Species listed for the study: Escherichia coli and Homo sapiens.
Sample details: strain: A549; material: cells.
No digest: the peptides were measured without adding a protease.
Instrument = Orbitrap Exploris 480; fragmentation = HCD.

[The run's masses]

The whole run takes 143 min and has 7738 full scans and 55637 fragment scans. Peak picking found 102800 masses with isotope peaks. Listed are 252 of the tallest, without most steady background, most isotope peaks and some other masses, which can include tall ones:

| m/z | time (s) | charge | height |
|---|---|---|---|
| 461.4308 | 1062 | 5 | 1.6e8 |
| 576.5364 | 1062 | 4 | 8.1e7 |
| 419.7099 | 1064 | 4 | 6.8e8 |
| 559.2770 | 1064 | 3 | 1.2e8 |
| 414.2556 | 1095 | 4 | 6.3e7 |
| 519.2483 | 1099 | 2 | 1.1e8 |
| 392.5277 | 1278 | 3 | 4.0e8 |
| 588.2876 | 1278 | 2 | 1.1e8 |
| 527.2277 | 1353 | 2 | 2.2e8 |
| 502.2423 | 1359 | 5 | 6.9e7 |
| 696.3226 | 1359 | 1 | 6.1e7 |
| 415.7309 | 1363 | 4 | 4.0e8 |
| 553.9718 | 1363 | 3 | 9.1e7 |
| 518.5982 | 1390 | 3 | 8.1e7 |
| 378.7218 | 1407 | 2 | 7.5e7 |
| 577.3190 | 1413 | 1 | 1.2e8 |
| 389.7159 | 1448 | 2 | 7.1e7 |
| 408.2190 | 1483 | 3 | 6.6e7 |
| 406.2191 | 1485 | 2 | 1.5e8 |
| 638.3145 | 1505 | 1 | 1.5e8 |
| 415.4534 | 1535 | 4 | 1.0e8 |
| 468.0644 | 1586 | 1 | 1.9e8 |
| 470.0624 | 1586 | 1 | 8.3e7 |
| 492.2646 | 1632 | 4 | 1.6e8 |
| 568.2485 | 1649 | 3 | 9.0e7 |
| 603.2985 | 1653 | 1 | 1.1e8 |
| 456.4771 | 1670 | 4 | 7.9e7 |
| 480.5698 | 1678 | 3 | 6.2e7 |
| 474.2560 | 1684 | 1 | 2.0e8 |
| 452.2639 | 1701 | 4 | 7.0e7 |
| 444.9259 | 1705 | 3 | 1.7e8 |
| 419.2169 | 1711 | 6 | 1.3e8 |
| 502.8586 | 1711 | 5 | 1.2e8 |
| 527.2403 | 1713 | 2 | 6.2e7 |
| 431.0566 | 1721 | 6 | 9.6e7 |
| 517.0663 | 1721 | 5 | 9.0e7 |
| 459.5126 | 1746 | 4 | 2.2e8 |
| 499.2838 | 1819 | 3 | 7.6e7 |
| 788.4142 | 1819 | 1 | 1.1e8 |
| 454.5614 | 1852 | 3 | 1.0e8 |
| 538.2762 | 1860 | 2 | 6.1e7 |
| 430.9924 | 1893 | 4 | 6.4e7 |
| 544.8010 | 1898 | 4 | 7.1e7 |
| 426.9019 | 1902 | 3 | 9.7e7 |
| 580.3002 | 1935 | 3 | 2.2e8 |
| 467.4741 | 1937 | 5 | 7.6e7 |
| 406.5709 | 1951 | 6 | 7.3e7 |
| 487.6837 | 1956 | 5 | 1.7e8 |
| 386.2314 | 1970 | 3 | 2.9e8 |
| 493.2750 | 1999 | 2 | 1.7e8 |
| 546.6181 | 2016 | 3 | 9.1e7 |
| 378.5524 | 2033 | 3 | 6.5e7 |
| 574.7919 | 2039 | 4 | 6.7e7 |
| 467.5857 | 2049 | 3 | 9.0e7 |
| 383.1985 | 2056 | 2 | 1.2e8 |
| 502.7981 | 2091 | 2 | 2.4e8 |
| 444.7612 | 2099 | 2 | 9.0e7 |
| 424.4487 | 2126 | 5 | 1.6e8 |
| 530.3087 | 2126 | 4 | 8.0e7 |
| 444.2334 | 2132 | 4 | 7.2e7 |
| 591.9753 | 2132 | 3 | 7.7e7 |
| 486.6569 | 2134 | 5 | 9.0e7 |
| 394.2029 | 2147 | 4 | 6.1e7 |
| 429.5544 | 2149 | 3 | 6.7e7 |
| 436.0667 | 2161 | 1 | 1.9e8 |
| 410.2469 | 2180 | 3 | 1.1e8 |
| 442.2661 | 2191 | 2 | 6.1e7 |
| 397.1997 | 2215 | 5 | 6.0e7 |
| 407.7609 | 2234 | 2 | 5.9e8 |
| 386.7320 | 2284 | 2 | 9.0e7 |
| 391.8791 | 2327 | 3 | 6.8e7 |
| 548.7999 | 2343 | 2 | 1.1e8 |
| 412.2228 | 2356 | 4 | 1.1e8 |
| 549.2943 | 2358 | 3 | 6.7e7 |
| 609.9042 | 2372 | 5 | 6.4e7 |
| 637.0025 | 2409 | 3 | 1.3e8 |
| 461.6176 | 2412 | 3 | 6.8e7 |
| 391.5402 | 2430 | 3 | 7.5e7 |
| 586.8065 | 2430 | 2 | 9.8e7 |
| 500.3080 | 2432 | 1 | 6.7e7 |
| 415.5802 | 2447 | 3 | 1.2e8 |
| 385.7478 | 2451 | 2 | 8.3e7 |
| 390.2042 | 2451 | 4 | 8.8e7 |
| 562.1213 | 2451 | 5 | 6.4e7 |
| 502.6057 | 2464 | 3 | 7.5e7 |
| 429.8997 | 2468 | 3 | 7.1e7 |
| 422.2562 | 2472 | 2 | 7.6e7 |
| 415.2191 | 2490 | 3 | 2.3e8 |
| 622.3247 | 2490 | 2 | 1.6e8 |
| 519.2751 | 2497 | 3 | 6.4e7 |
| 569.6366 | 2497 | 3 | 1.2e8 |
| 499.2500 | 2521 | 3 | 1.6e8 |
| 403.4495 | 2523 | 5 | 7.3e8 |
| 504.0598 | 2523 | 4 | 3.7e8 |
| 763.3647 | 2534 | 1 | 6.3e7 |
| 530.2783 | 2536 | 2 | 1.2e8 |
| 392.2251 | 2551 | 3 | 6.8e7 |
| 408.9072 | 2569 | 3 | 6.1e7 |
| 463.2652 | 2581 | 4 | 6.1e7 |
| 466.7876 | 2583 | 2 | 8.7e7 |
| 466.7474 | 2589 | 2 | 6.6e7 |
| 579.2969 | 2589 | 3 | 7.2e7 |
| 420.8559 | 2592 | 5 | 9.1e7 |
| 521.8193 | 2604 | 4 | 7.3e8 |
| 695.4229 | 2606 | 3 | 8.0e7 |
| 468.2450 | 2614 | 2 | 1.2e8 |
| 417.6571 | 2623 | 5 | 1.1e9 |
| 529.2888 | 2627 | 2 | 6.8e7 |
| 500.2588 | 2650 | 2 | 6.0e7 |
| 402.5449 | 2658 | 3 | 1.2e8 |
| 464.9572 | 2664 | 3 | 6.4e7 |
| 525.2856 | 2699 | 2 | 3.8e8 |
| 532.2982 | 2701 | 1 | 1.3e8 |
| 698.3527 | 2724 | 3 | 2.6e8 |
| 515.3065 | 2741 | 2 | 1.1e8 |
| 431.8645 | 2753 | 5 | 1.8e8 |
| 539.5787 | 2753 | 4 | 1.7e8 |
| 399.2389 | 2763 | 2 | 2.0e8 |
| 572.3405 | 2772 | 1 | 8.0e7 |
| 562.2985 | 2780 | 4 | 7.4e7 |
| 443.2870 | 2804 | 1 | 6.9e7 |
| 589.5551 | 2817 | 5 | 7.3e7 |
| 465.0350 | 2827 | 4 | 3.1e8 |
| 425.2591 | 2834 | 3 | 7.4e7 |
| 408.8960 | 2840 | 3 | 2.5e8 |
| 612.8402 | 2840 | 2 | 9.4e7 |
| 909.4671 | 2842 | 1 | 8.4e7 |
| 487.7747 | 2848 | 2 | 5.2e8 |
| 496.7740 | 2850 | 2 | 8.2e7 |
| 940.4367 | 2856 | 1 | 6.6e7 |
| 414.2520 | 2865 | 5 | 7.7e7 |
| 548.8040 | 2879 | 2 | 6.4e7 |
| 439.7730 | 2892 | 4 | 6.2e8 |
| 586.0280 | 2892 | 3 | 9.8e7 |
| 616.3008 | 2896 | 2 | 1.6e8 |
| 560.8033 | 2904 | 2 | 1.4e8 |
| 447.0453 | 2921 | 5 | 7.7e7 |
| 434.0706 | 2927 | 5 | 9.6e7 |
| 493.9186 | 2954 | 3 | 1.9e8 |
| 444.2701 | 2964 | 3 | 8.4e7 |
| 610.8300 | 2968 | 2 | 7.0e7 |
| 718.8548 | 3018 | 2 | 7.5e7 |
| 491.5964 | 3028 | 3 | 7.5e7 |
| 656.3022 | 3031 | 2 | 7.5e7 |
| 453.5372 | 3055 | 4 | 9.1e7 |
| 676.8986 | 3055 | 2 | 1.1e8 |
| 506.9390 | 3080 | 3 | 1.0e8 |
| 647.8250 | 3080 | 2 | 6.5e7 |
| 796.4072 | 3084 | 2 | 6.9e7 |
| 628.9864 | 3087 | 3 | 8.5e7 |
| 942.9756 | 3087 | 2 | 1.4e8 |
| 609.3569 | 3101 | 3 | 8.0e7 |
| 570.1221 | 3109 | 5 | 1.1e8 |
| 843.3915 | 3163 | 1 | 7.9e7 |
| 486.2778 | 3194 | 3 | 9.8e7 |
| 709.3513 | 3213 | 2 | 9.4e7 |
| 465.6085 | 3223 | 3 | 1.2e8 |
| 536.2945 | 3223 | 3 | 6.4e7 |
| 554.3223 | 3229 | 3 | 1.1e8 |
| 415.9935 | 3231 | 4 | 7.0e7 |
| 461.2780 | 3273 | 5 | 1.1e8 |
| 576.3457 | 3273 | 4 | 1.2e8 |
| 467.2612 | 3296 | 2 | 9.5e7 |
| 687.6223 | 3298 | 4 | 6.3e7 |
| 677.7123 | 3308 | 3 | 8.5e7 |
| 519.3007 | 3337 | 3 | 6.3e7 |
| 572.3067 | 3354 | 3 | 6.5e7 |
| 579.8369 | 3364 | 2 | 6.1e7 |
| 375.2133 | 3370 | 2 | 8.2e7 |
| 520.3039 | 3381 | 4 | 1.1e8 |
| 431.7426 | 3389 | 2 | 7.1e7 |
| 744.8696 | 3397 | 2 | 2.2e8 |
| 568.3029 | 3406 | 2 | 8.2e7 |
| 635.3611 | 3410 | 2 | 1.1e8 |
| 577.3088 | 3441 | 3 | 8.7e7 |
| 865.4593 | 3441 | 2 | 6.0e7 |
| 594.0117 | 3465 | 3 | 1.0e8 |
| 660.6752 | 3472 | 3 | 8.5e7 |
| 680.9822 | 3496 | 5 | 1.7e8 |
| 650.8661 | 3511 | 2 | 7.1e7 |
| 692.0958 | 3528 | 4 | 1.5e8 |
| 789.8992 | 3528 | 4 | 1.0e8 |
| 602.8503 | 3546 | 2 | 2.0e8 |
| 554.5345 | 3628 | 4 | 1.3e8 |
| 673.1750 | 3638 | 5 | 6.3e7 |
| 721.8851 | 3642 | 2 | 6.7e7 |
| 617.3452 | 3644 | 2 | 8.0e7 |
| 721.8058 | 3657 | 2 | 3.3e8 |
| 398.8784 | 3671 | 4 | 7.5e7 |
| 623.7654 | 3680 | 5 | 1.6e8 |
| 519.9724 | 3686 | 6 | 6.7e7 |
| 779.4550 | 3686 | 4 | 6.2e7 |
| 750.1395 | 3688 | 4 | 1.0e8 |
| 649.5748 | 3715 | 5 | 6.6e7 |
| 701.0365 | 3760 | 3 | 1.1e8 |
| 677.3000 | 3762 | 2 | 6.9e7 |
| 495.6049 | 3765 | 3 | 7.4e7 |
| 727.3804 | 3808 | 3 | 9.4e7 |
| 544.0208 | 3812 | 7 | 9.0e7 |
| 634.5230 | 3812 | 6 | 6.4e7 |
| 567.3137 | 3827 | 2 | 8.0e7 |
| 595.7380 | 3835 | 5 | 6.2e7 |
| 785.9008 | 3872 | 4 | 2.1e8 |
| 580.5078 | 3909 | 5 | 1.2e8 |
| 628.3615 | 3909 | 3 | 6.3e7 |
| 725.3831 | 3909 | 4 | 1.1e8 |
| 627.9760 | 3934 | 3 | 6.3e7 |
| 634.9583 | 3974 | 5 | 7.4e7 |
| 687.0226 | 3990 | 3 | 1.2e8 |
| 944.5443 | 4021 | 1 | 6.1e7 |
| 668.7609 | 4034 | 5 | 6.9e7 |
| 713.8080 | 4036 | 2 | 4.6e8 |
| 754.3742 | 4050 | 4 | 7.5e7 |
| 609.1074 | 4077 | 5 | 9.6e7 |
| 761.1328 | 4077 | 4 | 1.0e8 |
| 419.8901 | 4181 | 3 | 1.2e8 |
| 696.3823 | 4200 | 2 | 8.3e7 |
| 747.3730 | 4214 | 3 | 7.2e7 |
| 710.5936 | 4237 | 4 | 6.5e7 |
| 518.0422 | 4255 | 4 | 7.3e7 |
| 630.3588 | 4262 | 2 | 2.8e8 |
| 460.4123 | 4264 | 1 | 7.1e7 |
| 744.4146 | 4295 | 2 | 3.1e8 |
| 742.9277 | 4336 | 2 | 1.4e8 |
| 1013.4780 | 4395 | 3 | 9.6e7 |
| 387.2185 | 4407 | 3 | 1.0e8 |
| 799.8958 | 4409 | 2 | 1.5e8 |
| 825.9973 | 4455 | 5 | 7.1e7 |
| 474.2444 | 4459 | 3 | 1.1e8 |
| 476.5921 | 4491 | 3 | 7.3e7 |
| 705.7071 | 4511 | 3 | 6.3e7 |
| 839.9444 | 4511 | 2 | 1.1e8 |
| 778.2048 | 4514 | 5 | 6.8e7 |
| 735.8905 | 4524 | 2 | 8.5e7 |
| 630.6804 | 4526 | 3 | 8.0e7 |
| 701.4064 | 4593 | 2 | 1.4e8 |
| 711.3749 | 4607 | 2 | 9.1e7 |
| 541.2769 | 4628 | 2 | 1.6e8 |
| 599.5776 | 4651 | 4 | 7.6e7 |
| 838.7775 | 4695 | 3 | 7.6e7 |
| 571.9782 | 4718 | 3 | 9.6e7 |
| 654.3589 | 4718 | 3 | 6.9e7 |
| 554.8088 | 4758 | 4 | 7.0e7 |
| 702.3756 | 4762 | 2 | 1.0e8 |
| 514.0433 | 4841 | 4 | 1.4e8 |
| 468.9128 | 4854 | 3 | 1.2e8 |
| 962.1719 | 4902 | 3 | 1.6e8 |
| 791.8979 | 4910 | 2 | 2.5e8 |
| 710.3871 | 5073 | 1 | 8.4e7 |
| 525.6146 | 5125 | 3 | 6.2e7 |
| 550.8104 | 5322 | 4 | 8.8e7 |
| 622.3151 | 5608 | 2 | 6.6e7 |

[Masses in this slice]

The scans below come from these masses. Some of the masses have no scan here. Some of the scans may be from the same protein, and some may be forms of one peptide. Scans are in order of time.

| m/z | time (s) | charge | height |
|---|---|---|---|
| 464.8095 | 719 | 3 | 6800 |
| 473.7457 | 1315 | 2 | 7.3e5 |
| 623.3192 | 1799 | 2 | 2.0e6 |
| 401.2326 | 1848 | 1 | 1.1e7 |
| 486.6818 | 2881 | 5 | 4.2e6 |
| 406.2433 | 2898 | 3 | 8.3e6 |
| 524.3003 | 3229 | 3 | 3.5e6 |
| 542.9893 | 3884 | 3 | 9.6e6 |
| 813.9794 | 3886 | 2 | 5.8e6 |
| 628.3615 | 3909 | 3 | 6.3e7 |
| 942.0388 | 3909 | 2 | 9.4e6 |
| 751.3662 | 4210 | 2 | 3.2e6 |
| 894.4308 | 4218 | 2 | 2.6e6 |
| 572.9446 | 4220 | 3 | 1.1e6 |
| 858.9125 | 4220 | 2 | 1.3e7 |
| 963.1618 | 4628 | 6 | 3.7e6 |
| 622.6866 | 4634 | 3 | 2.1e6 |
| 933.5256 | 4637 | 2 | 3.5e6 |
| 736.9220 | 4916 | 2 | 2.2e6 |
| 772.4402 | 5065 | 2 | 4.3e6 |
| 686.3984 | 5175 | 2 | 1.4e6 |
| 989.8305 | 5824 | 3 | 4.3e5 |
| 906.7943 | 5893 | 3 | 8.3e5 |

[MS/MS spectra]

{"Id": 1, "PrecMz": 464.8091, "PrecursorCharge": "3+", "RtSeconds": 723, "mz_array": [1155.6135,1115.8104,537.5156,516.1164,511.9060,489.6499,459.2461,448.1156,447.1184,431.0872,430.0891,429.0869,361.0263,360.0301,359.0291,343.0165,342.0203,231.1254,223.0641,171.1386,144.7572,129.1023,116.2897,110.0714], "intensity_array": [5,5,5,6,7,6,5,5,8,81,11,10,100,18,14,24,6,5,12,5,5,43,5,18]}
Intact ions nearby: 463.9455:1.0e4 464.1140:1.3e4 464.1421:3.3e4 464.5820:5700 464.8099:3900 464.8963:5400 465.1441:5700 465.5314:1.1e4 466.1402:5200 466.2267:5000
Call: none found

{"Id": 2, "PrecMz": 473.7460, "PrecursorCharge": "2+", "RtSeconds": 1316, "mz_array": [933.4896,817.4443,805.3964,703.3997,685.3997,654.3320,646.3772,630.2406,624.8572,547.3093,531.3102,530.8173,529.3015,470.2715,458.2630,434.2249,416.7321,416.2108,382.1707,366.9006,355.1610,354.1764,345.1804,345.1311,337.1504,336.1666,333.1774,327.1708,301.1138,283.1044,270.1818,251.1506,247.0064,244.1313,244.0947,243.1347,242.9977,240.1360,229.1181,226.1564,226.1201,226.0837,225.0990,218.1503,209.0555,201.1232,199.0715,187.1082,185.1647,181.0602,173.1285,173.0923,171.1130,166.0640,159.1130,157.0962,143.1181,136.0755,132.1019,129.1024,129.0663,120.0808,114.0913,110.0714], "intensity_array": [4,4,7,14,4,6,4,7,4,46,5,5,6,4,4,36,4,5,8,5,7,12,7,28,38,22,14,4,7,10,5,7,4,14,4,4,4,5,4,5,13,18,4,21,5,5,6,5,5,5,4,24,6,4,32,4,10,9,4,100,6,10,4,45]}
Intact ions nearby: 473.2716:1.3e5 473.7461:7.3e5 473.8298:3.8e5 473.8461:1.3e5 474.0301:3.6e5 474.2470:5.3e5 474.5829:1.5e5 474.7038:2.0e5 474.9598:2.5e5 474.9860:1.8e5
Call: ENGVITDKA - 0.99
Source protein: Lymphokine-activated killer T-cell-originated protein kinase (PBK, Q96KB5)
Marked peaks: {"201.1232": "y2-NH3+", "218.1503": "y2+", "226.0837": "b2-H2O+", "244.0947": "b2+", "270.1818": "internal-GVI", "283.1044": "b3-H2O+", "301.1138": "b3+", "333.1774": "y3+", "345.1804": "internal-TDK", "382.1707": "b4-H2O+", "416.2108": "y4-H2O+", "434.2249": "y4+", "458.2630": "internal-ITDK", "529.3015": "y5-H2O+", "547.3093": "y5+", "646.3772": "y6+", "703.3997": "y7+", "817.4443": "y8+"}

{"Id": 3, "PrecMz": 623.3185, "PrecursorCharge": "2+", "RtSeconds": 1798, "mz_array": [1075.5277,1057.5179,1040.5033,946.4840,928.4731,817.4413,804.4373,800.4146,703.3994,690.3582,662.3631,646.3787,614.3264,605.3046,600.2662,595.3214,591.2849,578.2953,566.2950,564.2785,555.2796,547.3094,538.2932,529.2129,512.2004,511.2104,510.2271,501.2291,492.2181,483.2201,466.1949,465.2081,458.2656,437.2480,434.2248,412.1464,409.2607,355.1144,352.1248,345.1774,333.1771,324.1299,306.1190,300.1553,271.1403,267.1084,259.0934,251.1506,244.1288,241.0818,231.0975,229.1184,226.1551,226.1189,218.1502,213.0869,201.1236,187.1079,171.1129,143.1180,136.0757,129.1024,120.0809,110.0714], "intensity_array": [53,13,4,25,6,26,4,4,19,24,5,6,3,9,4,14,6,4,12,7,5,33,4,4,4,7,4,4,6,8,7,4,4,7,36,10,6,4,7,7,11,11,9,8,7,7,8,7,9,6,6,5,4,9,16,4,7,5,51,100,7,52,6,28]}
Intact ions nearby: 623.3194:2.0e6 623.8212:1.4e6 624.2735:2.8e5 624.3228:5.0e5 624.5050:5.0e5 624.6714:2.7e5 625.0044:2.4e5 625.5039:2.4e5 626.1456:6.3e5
Relative to scan 2, the neutral mass is about 299.14 Da heavier. The peaks in common include that scan's y2+, y3+, y4+, y5+, y6+, y7+ and y8+. Moved by the same mass: scan 2's b3+ to 600.2662 (b6+ here).
Call: AVEENGVITDKA - 0.99
Source protein: Lymphokine-activated killer T-cell-originated protein kinase (PBK, Q96KB5)
Marked peaks: {"143.1180": "a2+", "171.1129": "b2+", "201.1236": "y2-NH3+", "218.1502": "y2+", "229.1184": "internal-VE", "231.0975": "internal-EE-CO", "241.0818": "internal-EE-H2O", "244.1288": "internal-DK", "259.0934": "internal-EE", "271.1403": "internal-NGV", "300.1553": "b3+", "333.1771": "y3+", "345.1774": "internal-TDK", "434.2248": "y4+", "547.3094": "y5+", "600.2662": "b6+", "646.3787": "y6+", "703.3994": "y7+", "800.4146": "y8-NH3+", "817.4413": "y8+", "928.4731": "y9-H2O+", "946.4840": "y9+", "1057.5179": "y10-H2O+", "1075.5277": "y10+"}

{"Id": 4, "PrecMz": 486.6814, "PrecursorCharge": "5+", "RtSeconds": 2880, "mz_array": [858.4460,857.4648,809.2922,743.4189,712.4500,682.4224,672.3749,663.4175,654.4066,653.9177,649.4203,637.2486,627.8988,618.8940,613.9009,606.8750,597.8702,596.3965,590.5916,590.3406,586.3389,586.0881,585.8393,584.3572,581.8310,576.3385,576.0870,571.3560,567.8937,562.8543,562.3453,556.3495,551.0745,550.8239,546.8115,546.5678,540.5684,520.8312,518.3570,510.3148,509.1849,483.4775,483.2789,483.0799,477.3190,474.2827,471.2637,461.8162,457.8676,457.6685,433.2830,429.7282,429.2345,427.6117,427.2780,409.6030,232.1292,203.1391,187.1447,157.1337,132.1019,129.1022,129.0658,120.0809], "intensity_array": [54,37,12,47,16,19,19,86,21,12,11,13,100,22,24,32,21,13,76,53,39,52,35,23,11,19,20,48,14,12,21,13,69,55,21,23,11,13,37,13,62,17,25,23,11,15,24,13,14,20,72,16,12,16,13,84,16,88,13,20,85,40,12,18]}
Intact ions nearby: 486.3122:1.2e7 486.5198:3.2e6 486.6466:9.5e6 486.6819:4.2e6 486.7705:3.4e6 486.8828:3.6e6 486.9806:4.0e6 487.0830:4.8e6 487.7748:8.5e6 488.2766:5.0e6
Call: KKFGNPGERLRKKKWDLSEL - 0.60
Source protein: Probable ATP-dependent RNA helicase DDX17 (DDX17, Q92841), if the peptide is right
Marked peaks: {"120.0809": "imm(F)", "129.1022": "b2++", "132.1019": "y1+", "429.7282": "b8++", "483.0799": "precursor-H2O^5", "483.2789": "precursor-NH3^5", "483.4775": "precursor-NH3^5 isotope", "858.4460": "b8+"}

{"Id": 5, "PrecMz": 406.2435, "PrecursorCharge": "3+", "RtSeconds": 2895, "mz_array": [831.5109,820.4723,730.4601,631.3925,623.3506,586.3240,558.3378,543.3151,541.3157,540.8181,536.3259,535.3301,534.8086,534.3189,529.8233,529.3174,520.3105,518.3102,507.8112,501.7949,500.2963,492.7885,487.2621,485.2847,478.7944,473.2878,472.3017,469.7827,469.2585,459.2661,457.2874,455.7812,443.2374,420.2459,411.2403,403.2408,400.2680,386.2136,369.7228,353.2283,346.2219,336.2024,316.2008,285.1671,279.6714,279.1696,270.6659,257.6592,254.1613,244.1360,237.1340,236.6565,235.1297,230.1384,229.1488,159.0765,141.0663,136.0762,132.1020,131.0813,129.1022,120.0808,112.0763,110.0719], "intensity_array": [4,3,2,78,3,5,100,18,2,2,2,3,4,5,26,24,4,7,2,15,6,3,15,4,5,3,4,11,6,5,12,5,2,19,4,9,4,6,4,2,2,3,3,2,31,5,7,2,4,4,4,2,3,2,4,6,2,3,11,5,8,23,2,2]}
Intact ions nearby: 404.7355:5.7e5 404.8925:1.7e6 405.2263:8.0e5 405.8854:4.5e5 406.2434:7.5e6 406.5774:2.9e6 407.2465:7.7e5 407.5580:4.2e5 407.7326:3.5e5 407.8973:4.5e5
Call: TGARTVPRVFI - 0.99
Source protein: Glutaredoxin-1 (GLRX, P35754)
Marked peaks: {"120.0808": "imm(F)", "131.0813": "a2+", "132.1020": "y1+", "141.0663": "b2-H2O+", "159.0765": "b2+", "235.1297": "b5-H2O++", "244.1360": "b5++", "254.1613": "internal-PR", "279.1696": "y2+", "285.1671": "internal-GAR", "316.2008": "y5++", "353.2283": "internal-VPR", "386.2136": "b4+", "411.2403": "b8-H2O++", "420.2459": "b8++", "459.2661": "a5+", "469.2585": "b5-H2O+", "469.7827": "b9++", "487.2621": "b5+", "500.2963": "internal-PRVF", "529.8233": "y9++", "534.8086": "b10-NH3++", "543.3151": "b10++", "558.3378": "y10++", "586.3240": "b6+", "631.3925": "y5+", "730.4601": "y6+", "831.5109": "y7+"}

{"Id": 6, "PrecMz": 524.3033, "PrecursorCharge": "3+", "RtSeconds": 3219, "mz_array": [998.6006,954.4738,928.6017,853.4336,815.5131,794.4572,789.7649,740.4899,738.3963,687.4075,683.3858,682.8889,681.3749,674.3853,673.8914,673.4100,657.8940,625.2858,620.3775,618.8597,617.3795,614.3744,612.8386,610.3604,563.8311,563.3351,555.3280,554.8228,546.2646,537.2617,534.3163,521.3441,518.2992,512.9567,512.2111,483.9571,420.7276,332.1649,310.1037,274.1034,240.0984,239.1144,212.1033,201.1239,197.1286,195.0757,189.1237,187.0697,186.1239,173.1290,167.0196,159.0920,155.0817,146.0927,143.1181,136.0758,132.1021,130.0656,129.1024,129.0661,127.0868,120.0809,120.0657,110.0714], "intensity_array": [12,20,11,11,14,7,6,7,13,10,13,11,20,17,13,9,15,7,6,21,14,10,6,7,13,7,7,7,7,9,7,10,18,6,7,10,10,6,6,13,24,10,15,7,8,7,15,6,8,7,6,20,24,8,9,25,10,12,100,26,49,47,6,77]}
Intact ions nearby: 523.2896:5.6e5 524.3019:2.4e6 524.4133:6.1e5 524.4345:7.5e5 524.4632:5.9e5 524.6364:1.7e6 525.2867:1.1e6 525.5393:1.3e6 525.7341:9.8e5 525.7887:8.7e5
Call: QQSGELLTRLKQIG - 0.90
Source protein: Glutaredoxin-1 (GLRX, P35754)
Marked peaks: {"189.1237": "y2+", "239.1144": "b2-H2O+", "240.0984": "b2-NH3+", "512.2111": "b5-H2O+", "518.2992": "precursor-H2O+++", "521.3441": "y9++", "614.3744": "y11++", "618.8597": "b11-H2O++", "657.8940": "y12++", "682.8889": "b12-H2O++", "683.3858": "b12-NH3++", "815.5131": "y7+", "928.6017": "y8+"}

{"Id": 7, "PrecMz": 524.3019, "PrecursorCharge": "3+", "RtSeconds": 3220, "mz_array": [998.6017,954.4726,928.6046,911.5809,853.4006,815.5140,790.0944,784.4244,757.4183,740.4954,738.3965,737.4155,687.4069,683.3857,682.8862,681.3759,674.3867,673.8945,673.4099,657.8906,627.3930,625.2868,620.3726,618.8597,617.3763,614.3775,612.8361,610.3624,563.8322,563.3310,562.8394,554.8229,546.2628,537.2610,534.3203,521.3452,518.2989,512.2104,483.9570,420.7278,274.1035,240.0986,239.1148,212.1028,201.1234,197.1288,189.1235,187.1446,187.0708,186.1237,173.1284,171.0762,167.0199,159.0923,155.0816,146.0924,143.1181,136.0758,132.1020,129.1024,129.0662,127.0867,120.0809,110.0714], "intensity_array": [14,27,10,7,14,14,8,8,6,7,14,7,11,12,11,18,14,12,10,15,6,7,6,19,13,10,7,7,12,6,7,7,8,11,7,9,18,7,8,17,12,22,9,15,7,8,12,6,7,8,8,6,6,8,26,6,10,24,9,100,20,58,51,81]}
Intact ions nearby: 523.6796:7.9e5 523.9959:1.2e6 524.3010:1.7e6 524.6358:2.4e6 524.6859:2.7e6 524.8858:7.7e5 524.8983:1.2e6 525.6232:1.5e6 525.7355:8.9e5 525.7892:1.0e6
The same precursor as scan 6 and at about the same time. Recurring here: scan 6's y2+, y7+, y8+, y9++, y11++ and y12++.
Call: QQSGELLTRLKQIG - 0.90
Source protein: Glutaredoxin-1 (GLRX, P35754)
Marked peaks: {"189.1235": "y2+", "239.1148": "b2-H2O+", "240.0986": "b2-NH3+", "512.2104": "b5-H2O+", "518.2989": "precursor-H2O+++", "521.3452": "y9++", "614.3775": "y11++", "618.8597": "b11-H2O++", "657.8906": "y12++", "682.8862": "b12-H2O++", "683.3857": "b12-NH3++", "815.5140": "y7+", "911.5809": "y8-NH3+", "928.6046": "y8+"}

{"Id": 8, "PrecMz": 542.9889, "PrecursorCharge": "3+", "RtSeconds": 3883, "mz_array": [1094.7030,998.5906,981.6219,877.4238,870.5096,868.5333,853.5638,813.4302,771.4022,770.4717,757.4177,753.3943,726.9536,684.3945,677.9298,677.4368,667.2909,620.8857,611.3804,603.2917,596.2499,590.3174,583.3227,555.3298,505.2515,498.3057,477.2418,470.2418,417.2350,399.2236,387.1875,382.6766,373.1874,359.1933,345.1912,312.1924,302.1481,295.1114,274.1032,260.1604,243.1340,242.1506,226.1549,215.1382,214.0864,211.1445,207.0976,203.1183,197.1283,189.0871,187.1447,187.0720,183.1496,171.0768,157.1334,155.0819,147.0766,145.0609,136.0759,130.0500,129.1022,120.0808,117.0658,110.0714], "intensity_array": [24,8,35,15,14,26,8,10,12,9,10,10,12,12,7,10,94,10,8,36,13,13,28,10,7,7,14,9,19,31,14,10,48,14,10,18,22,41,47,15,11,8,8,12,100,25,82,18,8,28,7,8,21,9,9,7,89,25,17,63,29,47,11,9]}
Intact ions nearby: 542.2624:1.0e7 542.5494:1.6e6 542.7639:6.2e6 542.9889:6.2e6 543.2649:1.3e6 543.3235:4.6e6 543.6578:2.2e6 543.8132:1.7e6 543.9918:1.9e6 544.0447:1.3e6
Call: SGELLTRLKQIGALQ - 0.99
Source protein: Glutaredoxin-1 (GLRX, P35754)
Marked peaks: {"117.0658": "a2+", "130.0500": "y1-NH3+", "145.0609": "b2+", "147.0766": "y1+", "242.1506": "y2-H2O+", "243.1340": "y2-NH3+", "260.1604": "y2+", "274.1032": "b3+", "359.1933": "a4+", "387.1875": "b4+", "555.3298": "b10-NH3++", "611.3804": "b11-H2O++", "620.8857": "y11++", "677.4368": "y12++", "684.3945": "b13++", "757.4177": "b7+", "770.4717": "y14++", "870.5096": "b8+", "998.5906": "b9+"}

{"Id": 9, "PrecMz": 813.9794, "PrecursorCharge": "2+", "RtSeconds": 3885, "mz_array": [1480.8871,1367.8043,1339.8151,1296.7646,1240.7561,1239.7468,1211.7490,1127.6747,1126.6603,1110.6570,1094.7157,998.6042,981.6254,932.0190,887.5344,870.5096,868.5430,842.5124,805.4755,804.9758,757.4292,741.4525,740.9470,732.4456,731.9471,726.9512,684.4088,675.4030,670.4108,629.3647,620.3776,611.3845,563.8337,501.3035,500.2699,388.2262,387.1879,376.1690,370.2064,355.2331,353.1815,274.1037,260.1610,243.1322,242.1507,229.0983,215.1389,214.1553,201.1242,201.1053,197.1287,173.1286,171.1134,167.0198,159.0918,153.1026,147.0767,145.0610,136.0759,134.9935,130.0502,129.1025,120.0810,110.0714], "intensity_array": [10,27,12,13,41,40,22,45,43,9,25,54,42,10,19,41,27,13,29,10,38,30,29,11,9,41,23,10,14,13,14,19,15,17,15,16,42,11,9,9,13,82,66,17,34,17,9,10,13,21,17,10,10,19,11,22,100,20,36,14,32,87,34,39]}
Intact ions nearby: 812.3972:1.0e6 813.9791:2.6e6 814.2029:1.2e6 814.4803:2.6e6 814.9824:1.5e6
Same neutral mass as scan 8, at another charge and at about the same time. The peaks in common include scan 8's b3+, b4+, b7+, b8+, b9+, b13++, y1+ and y2+.
Call: SGELLTRLKQIGALQ - 0.99
Source protein: Glutaredoxin-1 (GLRX, P35754)
Marked peaks: {"130.0502": "y1-NH3+", "145.0610": "b2+", "147.0767": "y1+", "171.1134": "internal-IG", "197.1287": "internal-LT-H2O", "215.1389": "internal-LT", "242.1507": "y2-H2O+", "243.1322": "y2-NH3+", "260.1610": "y2+", "274.1037": "b3+", "355.2331": "internal-IGAL", "370.2064": "b7-H2O++", "387.1879": "b4+", "500.2699": "b5+", "501.3035": "y5+", "563.8337": "b10++", "620.3776": "b11++", "629.3647": "y6+", "675.4030": "b13-H2O++", "684.4088": "b13++", "731.9471": "b14-H2O++", "732.4456": "b14-H2O++ isotope", "740.9470": "b14++", "741.4525": "b14++ isotope", "757.4292": "b7+", "804.9758": "precursor-H2O++", "805.4755": "precursor-NH3++", "842.5124": "a8+", "870.5096": "b8+", "998.6042": "b9+", "1110.6570": "y10-NH3+", "1126.6603": "b10+", "1211.7490": "a11+", "1239.7468": "b11+", "1240.7561": "b11+ isotope", "1296.7646": "b12+", "1339.8151": "a13+", "1367.8043": "b13+", "1480.8871": "b14+"}

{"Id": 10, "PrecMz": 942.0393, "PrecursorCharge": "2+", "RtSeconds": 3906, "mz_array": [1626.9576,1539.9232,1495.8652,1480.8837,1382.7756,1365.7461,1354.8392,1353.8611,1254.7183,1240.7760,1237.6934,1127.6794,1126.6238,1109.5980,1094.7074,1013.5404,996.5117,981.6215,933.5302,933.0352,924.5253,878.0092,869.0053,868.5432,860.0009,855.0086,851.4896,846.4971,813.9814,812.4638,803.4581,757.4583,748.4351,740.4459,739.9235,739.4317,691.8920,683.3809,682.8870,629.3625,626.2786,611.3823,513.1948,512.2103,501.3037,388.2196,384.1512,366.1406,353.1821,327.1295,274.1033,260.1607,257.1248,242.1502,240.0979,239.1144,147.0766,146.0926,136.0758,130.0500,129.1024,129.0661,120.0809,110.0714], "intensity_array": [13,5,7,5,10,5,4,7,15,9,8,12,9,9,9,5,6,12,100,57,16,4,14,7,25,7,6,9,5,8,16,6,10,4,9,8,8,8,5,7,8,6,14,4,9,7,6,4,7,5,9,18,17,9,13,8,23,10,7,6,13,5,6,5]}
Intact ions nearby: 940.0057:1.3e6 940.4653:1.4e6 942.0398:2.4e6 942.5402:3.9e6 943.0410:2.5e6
Relative to scan 8, the neutral mass is about 256.12 Da heavier. The peaks in common include scan 8's y1+ and y2+. Shifted by that mass, divided by the ion's charge: scan 8's b7+ to 1013.5404 (b9+ here), b8+ to 1126.6238 (b10+ here), b9+ to 1254.7183 (b11+ here), b13++ to 812.4638 (b15++ here).
Call: QQSGELLTRLKQIGALQ - 0.99
Source protein: Glutaredoxin-1 (GLRX, P35754)
Marked peaks: {"129.0661": "y1-H2O+", "130.0500": "y1-NH3+", "147.0766": "y1+", "239.1144": "b2-H2O+", "240.0979": "b2-NH3+", "242.1502": "y2-H2O+", "257.1248": "b2+", "260.1607": "y2+", "274.1033": "internal-SGE", "327.1295": "b3-NH3+", "384.1512": "b4-NH3+", "388.2196": "y4+", "501.3037": "y5+", "512.2103": "b5-H2O+", "513.1948": "b5-NH3+", "626.2786": "b6-NH3+", "629.3625": "y6+", "682.8870": "b12-H2O++", "683.3809": "b12-NH3++", "691.8920": "b12++", "739.4317": "b13-H2O++", "739.9235": "b13-NH3++", "748.4351": "b13++", "757.4583": "y7+", "803.4581": "b15-H2O++", "812.4638": "b15++", "813.9814": "y15++", "860.0009": "b16-H2O++", "869.0053": "b16++", "878.0092": "y16++", "933.0352": "precursor-H2O++", "933.5302": "precursor-NH3++", "996.5117": "b9-NH3+", "1013.5404": "b9+", "1109.5980": "b10-NH3+", "1126.6238": "b10+", "1237.6934": "b11-NH3+", "1240.7760": "y11+", "1254.7183": "b11+", "1353.8611": "y12+", "1365.7461": "b12-NH3+", "1382.7756": "b12+", "1495.8652": "b13+", "1539.9232": "y14+", "1626.9576": "y15+"}

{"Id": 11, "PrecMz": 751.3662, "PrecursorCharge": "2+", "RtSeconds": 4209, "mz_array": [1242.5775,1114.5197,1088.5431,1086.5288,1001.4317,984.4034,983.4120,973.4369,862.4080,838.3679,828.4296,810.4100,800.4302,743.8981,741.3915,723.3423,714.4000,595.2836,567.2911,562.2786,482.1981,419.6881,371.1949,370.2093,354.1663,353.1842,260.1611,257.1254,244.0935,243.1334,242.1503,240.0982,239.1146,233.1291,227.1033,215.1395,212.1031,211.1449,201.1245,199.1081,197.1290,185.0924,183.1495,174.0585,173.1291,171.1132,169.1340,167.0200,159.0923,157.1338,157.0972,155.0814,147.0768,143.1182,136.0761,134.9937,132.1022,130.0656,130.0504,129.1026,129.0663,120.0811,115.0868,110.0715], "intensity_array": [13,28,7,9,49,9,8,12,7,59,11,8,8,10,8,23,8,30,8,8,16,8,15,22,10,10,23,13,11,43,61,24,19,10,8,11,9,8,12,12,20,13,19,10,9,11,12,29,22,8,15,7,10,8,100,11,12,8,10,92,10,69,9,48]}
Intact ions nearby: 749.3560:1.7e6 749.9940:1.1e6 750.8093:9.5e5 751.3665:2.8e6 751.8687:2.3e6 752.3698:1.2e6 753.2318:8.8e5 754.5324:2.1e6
Call: HTNEIQDYLQQL - 0.99
Source protein: Glutaredoxin-1 (GLRX, P35754)
Marked peaks: {"110.0715": "imm(H)", "132.1022": "y1+", "136.0761": "imm(Y)", "239.1146": "b2+", "242.1503": "y2-H2O+", "243.1334": "y2-NH3+", "244.0935": "internal-NE", "257.1254": "internal-QQ", "260.1611": "y2+", "370.2093": "y3-H2O+", "371.1949": "y3-NH3+", "419.6881": "b7++", "482.1981": "b4+", "567.2911": "a5+", "595.2836": "b5+", "723.3423": "b6+", "838.3679": "b7+", "973.4369": "a8+", "983.4120": "b8-H2O+", "984.4034": "b8-NH3+", "1001.4317": "b8+", "1086.5288": "a9+", "1114.5197": "b9+", "1242.5775": "b10+"}

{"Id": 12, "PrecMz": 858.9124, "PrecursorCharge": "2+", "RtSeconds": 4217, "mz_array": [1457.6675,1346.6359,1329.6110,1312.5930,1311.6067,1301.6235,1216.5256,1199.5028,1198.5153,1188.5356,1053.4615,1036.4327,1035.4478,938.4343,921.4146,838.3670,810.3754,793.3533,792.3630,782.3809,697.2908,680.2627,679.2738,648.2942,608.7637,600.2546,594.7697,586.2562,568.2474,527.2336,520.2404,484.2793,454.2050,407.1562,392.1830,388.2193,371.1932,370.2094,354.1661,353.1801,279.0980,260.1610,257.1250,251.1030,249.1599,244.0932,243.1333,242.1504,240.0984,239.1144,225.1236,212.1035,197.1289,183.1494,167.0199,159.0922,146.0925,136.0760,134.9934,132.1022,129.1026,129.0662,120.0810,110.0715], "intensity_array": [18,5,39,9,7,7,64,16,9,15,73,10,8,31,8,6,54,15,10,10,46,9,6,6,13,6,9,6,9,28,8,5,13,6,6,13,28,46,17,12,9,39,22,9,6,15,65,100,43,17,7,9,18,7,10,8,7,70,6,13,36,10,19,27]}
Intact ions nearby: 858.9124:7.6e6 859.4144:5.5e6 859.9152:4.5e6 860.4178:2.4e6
Compared with scan 11, the neutral mass is about 215.09 Da heavier. The peaks in common include that scan's y1+ and y2+. Moved by the same mass: scan 11's b2+ to 454.2050 (b4+ here), b4+ to 697.2908 (b6+ here), b5+ to 810.3754 (b7+ here), b6+ to 938.4343 (b8+ here), b7+ to 1053.4615 (b9+ here).
Call: TNHTNEIQDYLQQL - 0.99
Source protein: Glutaredoxin-1 (GLRX, P35754)
Marked peaks: {"110.0715": "imm(H)", "132.1022": "y1+", "136.0760": "imm(Y)", "239.1144": "internal-HT", "242.1504": "y2-H2O+", "243.1333": "y2-NH3+", "244.0932": "internal-NE", "251.1030": "internal-DY-CO", "257.1250": "internal-QQ", "260.1610": "y2+", "279.0980": "internal-DY", "370.2094": "y3-H2O+", "371.1932": "y3-NH3+", "388.2193": "y3+", "392.1830": "internal-DYL", "407.1562": "internal-QDY", "454.2050": "b4+", "484.2793": "y4-NH3+", "520.2404": "internal-IQDY", "527.2336": "b9++", "568.2474": "b5+", "600.2546": "b10-NH3++", "608.7637": "b10++", "679.2738": "b6-H2O+", "680.2627": "b6-NH3+", "697.2908": "b6+", "782.3809": "a7+", "792.3630": "b7-H2O+", "810.3754": "b7+", "921.4146": "b8-NH3+", "938.4343": "b8+", "1035.4478": "b9-H2O+", "1036.4327": "b9-NH3+", "1053.4615": "b9+", "1188.5356": "a10+", "1198.5153": "b10-H2O+", "1199.5028": "b10-NH3+", "1216.5256": "b10+", "1311.6067": "b11-H2O+", "1312.5930": "b11-NH3+", "1329.6110": "b11+", "1457.6675": "b12+"}

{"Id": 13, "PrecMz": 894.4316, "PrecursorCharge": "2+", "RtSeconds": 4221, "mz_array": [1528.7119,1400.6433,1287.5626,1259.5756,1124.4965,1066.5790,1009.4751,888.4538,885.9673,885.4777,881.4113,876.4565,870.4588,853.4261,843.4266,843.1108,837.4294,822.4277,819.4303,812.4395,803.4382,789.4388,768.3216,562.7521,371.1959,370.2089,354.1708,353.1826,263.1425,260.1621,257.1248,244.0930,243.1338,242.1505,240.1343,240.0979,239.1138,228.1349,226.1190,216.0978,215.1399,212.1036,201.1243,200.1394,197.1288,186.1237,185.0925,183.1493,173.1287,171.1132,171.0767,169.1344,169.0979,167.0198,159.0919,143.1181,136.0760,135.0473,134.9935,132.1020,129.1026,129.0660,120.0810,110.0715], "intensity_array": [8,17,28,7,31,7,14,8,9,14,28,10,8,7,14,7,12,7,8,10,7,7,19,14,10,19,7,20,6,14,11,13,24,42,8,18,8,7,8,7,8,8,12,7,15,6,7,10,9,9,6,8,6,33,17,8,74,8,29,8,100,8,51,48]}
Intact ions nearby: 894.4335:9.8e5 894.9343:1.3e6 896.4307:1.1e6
Relative to scan 12, the neutral mass is about 71.04 Da heavier. The peaks in common include scan 12's y1+ and y2+. Moved by the same mass, divided by the ion's charge: that scan's b6+ to 768.3216 (b7+ here), b7+ to 881.4113 (b8+ here), b8+ to 1009.4751 (b9+ here), b9+ to 1124.4965 (b10+ here), b9++ to 562.7521 (b10++ here).
Call: ATNHTNEIQDYLQQL - 0.99
Source protein: Glutaredoxin-1 (GLRX, P35754)
Marked peaks: {"110.0715": "imm(H)", "132.1020": "y1+", "136.0760": "imm(Y)", "242.1505": "y2-H2O+", "243.1338": "y2-NH3+", "260.1621": "y2+", "370.2089": "y3-H2O+", "371.1959": "y3-NH3+", "562.7521": "b10++", "768.3216": "b7+", "881.4113": "b8+", "1009.4751": "b9+", "1124.4965": "b10+", "1287.5626": "b11+", "1400.6433": "b12+", "1528.7119": "b13+"}

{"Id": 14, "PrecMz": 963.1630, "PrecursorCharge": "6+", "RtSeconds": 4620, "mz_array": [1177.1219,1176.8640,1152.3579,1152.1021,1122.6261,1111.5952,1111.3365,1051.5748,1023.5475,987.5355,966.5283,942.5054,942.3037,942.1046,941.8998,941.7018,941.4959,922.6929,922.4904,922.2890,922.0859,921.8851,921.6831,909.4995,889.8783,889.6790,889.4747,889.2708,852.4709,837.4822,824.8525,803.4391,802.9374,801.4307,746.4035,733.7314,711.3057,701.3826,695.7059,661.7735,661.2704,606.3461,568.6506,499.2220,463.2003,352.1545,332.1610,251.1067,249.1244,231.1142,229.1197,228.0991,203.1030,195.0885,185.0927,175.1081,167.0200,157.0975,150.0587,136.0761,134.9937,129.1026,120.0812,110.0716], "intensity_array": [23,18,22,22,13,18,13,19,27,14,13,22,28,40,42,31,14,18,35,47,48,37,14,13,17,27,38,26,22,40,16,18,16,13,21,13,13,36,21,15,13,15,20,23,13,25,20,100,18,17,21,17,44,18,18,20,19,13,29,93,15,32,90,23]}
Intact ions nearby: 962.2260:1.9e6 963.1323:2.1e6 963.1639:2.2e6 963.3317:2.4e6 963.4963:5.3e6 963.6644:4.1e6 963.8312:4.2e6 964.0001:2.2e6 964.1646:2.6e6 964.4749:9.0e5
Call: no peptide assigned

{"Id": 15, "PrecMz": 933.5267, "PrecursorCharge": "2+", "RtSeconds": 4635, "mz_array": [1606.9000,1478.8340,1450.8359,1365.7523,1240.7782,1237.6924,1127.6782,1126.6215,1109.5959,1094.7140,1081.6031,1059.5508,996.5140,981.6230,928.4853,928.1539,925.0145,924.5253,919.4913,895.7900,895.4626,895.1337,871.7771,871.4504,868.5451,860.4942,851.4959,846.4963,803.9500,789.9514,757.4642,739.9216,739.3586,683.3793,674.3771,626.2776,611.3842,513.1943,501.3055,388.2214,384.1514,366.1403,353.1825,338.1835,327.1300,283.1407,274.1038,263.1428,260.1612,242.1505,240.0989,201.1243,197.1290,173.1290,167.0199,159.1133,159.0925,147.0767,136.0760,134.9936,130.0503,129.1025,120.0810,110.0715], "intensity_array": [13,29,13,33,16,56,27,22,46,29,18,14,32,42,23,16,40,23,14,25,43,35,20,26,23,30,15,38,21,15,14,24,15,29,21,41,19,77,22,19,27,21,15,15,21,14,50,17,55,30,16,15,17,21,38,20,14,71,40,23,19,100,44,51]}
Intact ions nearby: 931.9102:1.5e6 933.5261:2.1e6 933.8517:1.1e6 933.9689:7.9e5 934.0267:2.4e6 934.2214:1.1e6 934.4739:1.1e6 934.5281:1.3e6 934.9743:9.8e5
Against scan 10, this peptide measures about 17.03 Da lighter. The peaks in common include that scan's y1+, y2+, y4+, y5+, y7+ and y11+. Moved by the same mass: scan 10's b2+ to 240.0989, b9+ to 996.5140, b10+ to 1109.5959, b11+ to 1237.6924, b12+ to 1365.7523.
Call: (-17.03)-QQSGELLTRLKQIGALQ - 0.99
Source protein: Glutaredoxin-1 (GLRX, P35754)
Marked peaks: {"130.0503": "y1-NH3+", "147.0767": "y1+", "240.0989": "b2+", "242.1505": "y2-H2O+", "260.1612": "y2+", "274.1038": "internal-SGE", "327.1300": "b3+", "366.1403": "b4-H2O+", "384.1514": "b4+", "388.2214": "y4+", "501.3055": "y5+", "513.1943": "b5+", "626.2776": "b6+", "674.3771": "b12-H2O++", "683.3793": "b12++", "739.3586": "b7+", "739.9216": "b13++", "757.4642": "y7+", "803.9500": "b15++", "851.4959": "b16-H2O++", "860.4942": "b16++", "924.5253": "precursor-H2O++", "925.0145": "precursor-NH3++", "996.5140": "b9+", "1081.6031": "a10+", "1109.5959": "b10+", "1237.6924": "b11+", "1240.7782": "y11+", "1365.7523": "b12+", "1450.8359": "a13+", "1478.8340": "b13+", "1606.9000": "b15+"}

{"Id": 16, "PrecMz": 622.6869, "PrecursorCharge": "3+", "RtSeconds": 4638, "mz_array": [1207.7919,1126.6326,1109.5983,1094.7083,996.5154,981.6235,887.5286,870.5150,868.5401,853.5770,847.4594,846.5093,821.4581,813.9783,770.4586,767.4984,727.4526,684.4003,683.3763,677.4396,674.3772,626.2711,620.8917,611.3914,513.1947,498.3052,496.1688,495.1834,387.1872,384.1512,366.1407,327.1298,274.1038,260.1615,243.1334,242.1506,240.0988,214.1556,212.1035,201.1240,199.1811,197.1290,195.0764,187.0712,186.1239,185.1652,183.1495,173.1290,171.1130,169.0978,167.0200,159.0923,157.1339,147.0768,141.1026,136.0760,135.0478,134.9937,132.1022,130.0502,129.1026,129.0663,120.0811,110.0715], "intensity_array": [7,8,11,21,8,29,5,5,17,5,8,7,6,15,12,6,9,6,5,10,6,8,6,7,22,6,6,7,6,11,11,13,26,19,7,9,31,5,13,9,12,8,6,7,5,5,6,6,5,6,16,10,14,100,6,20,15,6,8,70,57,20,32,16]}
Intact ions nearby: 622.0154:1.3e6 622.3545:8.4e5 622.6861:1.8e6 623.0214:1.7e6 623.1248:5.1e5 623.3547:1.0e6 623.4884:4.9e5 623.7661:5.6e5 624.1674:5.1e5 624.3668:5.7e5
The same neutral mass as scan 15, in a different charge state and at about the same time. Shared peaks include scan 15's b4+, b5+, b6+, b9+, b10+, b12++, y1+ and y2+.
Call: (-17.03)-QQSGELLTRLKQIGALQ - 0.99
Source protein: Glutaredoxin-1 (GLRX, P35754)
Marked peaks: {"129.0663": "y1-H2O+", "130.0502": "y1-NH3+", "147.0768": "y1+", "171.1130": "internal-IG", "187.0712": "internal-GE", "212.1035": "a2+", "240.0988": "b2+", "242.1506": "y2-H2O+", "243.1334": "y2-NH3+", "260.1615": "y2+", "274.1038": "internal-SGE", "327.1298": "b3+", "366.1407": "b4-H2O+", "384.1512": "b4+", "387.1872": "internal-SGEL", "495.1834": "b5-H2O+", "496.1688": "b5-NH3+", "513.1947": "b5+", "620.8917": "y11++", "626.2711": "b6+", "674.3772": "b12-H2O++", "677.4396": "y12++", "683.3763": "b12++", "770.4586": "y14++", "813.9783": "y15++", "996.5154": "b9+", "1109.5983": "b10+"}

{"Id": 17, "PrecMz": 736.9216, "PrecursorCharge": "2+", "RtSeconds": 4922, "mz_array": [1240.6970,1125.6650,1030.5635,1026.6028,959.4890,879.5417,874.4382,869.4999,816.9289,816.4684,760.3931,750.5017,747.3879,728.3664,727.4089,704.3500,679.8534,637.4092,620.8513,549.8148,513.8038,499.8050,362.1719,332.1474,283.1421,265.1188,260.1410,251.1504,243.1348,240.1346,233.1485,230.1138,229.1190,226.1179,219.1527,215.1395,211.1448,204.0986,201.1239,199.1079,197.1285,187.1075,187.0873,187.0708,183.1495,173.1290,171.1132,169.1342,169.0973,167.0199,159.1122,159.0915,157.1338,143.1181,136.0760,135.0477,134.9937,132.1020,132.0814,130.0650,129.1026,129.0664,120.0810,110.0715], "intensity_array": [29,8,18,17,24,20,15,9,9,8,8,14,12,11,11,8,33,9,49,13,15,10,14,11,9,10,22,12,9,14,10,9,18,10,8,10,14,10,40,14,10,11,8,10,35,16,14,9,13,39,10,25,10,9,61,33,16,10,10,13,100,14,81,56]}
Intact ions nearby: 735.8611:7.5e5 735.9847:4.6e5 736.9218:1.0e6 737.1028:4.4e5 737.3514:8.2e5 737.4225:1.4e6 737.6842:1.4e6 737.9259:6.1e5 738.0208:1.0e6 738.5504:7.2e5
Call: PIKQGLLEFVDIT - 0.99
Source protein: Glutaredoxin-1 (GLRX, P35754)
Marked peaks: {"120.0810": "imm(F)", "183.1495": "a2+", "211.1448": "b2+", "215.1395": "y2-H2O+", "233.1485": "y2+", "362.1719": "internal-FVD", "513.8038": "b9++", "620.8513": "b11++", "637.4092": "b6+", "750.5017": "b7+", "879.5417": "b8+", "1026.6028": "b9+", "1125.6650": "b10+", "1240.6970": "b11+"}

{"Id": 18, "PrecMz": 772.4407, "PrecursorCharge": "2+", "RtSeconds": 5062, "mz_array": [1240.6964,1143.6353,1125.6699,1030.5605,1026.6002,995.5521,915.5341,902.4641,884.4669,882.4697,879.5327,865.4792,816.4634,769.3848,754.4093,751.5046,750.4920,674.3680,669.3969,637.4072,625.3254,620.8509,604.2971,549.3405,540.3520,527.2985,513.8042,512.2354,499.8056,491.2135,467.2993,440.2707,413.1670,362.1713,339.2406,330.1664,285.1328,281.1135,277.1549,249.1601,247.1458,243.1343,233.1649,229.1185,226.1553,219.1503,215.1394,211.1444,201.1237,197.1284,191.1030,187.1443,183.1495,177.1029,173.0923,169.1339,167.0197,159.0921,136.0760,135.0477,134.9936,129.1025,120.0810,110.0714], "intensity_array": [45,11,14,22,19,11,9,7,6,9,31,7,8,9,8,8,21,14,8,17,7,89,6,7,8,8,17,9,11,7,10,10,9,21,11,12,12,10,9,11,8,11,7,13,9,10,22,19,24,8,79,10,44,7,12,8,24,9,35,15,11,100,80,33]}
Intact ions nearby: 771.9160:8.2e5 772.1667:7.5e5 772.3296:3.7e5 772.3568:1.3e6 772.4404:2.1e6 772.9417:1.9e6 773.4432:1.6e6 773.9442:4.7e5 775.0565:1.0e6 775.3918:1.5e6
Against scan 17, the neutral mass is about 71.04 Da heavier. The peaks in common include that scan's b6+, b7+, b8+, b9+, b9++, b10+, b11+ and b11++.
Call: PIKQGLLEFVDITA - 0.99
Source protein: Glutaredoxin-1 (GLRX, P35754)
Marked peaks: {"120.0810": "imm(F)", "173.0923": "y2-H2O+", "183.1495": "a2+", "187.1443": "internal-IT-CO", "191.1030": "y2+", "197.1284": "internal-IT-H2O", "201.1237": "internal-DI-CO", "211.1444": "b2+", "215.1394": "internal-IT", "219.1503": "internal-FV-CO", "229.1185": "internal-DI", "243.1343": "internal-LE", "247.1458": "internal-FV", "330.1664": "internal-DIT", "339.2406": "b3+", "362.1713": "internal-FVD", "440.2707": "b8++", "467.2993": "b4+", "491.2135": "internal-EFVD", "513.8042": "b9++", "620.8509": "b11++", "637.4072": "b6+", "750.4920": "b7+", "879.5327": "b8+", "1026.6002": "b9+", "1125.6699": "b10+", "1240.6964": "b11+"}

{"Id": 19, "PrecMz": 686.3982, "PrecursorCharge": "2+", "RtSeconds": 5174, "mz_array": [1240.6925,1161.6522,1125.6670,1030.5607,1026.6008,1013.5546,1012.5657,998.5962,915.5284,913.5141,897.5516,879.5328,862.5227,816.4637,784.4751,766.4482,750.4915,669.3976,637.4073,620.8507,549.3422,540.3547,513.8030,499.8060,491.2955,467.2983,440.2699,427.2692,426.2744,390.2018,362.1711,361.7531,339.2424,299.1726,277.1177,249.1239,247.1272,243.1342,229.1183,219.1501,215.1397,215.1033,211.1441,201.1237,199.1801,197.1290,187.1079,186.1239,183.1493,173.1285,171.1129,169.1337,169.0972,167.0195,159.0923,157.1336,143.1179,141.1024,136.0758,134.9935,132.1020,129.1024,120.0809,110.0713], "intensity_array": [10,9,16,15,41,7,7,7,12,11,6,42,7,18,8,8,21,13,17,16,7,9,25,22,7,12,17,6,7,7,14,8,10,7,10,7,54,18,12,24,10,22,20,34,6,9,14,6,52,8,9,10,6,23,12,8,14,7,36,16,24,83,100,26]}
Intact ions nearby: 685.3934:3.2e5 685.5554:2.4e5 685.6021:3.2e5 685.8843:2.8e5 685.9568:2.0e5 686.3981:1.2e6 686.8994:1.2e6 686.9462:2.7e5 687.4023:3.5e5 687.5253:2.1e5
Against scan 17, the neutral mass is about 101.05 Da lighter. The peaks in common include scan 17's b6+, b7+, b8+, b9+, b9++, b10+, b11+ and b11++. Moved by the same mass: scan 17's y2+ to 132.1020 (y1+ here).
Call: PIKQGLLEFVDI - 0.99
Source protein: Glutaredoxin-1 (GLRX, P35754)
Marked peaks: {"120.0809": "imm(F)", "132.1020": "y1+", "143.1179": "internal-GL-CO", "171.1129": "internal-GL", "183.1493": "a2+", "187.1079": "internal-VD-CO", "211.1441": "b2+", "215.1033": "internal-VD", "215.1397": "internal-LE-CO", "229.1183": "y2-H2O+", "243.1342": "internal-LE", "247.1272": "y2+", "249.1239": "internal-EF-CO", "277.1177": "internal-EF", "299.1726": "internal-QGL", "339.2424": "b3+", "362.1711": "internal-FVD", "390.2018": "internal-LEF", "427.2692": "internal-IKQG", "440.2699": "b8++", "467.2983": "b4+", "513.8030": "b9++", "620.8507": "b11++", "637.4073": "b6+", "750.4915": "b7+", "879.5328": "b8+", "1026.6008": "b9+", "1125.6670": "b10+", "1161.6522": "y10+", "1240.6925": "b11+"}

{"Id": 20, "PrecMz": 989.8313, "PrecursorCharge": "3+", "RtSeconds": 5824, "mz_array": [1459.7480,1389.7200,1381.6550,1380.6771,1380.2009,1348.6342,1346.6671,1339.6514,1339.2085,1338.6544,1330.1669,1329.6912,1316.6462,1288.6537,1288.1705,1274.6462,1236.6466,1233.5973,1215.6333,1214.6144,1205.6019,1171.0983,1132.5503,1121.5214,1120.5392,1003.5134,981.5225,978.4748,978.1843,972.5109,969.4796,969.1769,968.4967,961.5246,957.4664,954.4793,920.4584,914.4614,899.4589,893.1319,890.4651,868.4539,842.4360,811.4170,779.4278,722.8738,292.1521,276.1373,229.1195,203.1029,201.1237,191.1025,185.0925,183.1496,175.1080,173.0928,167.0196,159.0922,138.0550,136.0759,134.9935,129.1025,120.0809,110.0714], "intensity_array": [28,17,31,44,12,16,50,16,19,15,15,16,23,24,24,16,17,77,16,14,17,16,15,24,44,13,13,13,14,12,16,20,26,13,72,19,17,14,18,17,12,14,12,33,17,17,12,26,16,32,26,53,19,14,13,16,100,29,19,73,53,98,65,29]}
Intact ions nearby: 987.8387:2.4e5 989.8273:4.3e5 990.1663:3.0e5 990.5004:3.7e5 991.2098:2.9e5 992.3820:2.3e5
Call: unidentified

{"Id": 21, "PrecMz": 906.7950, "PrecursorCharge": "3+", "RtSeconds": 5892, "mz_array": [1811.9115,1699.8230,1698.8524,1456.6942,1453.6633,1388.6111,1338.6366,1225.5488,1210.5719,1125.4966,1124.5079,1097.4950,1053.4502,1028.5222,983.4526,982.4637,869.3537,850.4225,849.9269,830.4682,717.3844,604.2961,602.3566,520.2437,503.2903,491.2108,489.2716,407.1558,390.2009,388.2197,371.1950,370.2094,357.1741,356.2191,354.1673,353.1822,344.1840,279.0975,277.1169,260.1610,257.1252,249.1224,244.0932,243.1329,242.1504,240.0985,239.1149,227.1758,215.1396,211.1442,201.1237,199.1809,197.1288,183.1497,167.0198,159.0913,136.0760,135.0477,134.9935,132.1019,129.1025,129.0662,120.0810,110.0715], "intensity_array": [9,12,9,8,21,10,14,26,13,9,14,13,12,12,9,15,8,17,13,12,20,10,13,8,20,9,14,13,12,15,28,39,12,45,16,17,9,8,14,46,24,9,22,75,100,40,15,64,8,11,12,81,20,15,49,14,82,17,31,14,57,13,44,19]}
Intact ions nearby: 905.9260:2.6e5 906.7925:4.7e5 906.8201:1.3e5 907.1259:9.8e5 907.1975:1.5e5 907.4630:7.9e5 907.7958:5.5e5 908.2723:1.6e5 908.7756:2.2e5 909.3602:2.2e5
Relative to scan 13, this peptide measures about 930.51 Da heavier. Shared peaks include that scan's y1+ and y2+. Shifted by that mass: that scan's b7+ to 1698.8524 (b15+ here), b8+ to 1811.9115 (b16+ here).
Call: LLEFVDITATNHTNEIQDYLQQL - 0.99
Source protein: Glutaredoxin-1 (GLRX, P35754)
Marked peaks: {"110.0715": "imm(H)", "120.0810": "imm(F)", "132.1019": "y1+", "136.0760": "imm(Y)", "197.1288": "internal-IT-H2O", "199.1809": "a2+", "215.1396": "internal-IT", "227.1758": "b2+", "239.1149": "internal-HT", "242.1504": "y2-H2O+", "243.1329": "y2-NH3+", "244.0932": "internal-NE", "249.1224": "internal-EF-CO", "257.1252": "internal-QQ", "260.1610": "y2+", "277.1169": "internal-EF", "279.0975": "internal-DY", "356.2191": "b3+", "370.2094": "y3-H2O+", "371.1950": "y3-NH3+", "388.2197": "y3+", "390.2009": "internal-LEF", "407.1558": "internal-QDY", "489.2716": "internal-LEFV", "503.2903": "b4+", "520.2437": "internal-IQDY", "602.3566": "b5+", "717.3844": "b6+", "830.4682": "b7+", "849.9269": "b15++", "850.4225": "b15++ isotope", "1698.8524": "b15+", "1811.9115": "b16+"}

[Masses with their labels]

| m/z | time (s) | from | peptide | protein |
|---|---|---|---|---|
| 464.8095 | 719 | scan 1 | unknown | - |
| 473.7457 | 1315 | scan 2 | ENGVITDKA | PBK |
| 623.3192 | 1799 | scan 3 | AVEENGVITDKA | PBK |
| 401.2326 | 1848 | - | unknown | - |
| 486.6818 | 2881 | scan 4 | KKFGNPGERLRKKKWDLSEL (uncertain) | DDX17, if the peptide is right |
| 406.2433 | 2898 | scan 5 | TGARTVPRVFI | GLRX |
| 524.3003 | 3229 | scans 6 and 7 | QQSGELLTRLKQIG | GLRX |
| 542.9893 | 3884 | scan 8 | SGELLTRLKQIGALQ | GLRX |
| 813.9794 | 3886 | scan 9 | SGELLTRLKQIGALQ | GLRX |
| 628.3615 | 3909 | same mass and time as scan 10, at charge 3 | QQSGELLTRLKQIGALQ | GLRX |
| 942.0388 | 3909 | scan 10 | QQSGELLTRLKQIGALQ | GLRX |
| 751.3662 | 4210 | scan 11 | HTNEIQDYLQQL | GLRX |
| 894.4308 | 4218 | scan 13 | ATNHTNEIQDYLQQL | GLRX |
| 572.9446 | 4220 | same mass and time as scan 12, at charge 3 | TNHTNEIQDYLQQL | GLRX |
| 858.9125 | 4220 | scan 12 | TNHTNEIQDYLQQL | GLRX |
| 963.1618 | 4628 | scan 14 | unknown | - |
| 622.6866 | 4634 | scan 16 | (-17.03)-QQSGELLTRLKQIGALQ | GLRX |
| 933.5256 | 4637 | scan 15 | (-17.03)-QQSGELLTRLKQIGALQ | GLRX |
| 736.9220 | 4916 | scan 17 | PIKQGLLEFVDIT | GLRX |
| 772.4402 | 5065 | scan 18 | PIKQGLLEFVDITA | GLRX |
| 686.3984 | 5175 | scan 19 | PIKQGLLEFVDI | GLRX |
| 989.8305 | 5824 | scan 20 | unknown | - |
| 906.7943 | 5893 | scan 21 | LLEFVDITATNHTNEIQDYLQQL | GLRX |

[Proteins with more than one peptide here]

- Scans 2 and 3: 2 peptides of Lymphokine-activated killer T-cell-originated protein kinase (PBK, Q96KB5). These scans cover residues 217-228 of its 322 residues.
- Scans 5, 6, 7, 8, 9, 10, 11, 12, 13, 15, 16, 17, 18, 19 and 21: 11 peptides of Glutaredoxin-1 (GLRX, P35754). These scans cover residues 37-75 and 90-106 of its 106 residues.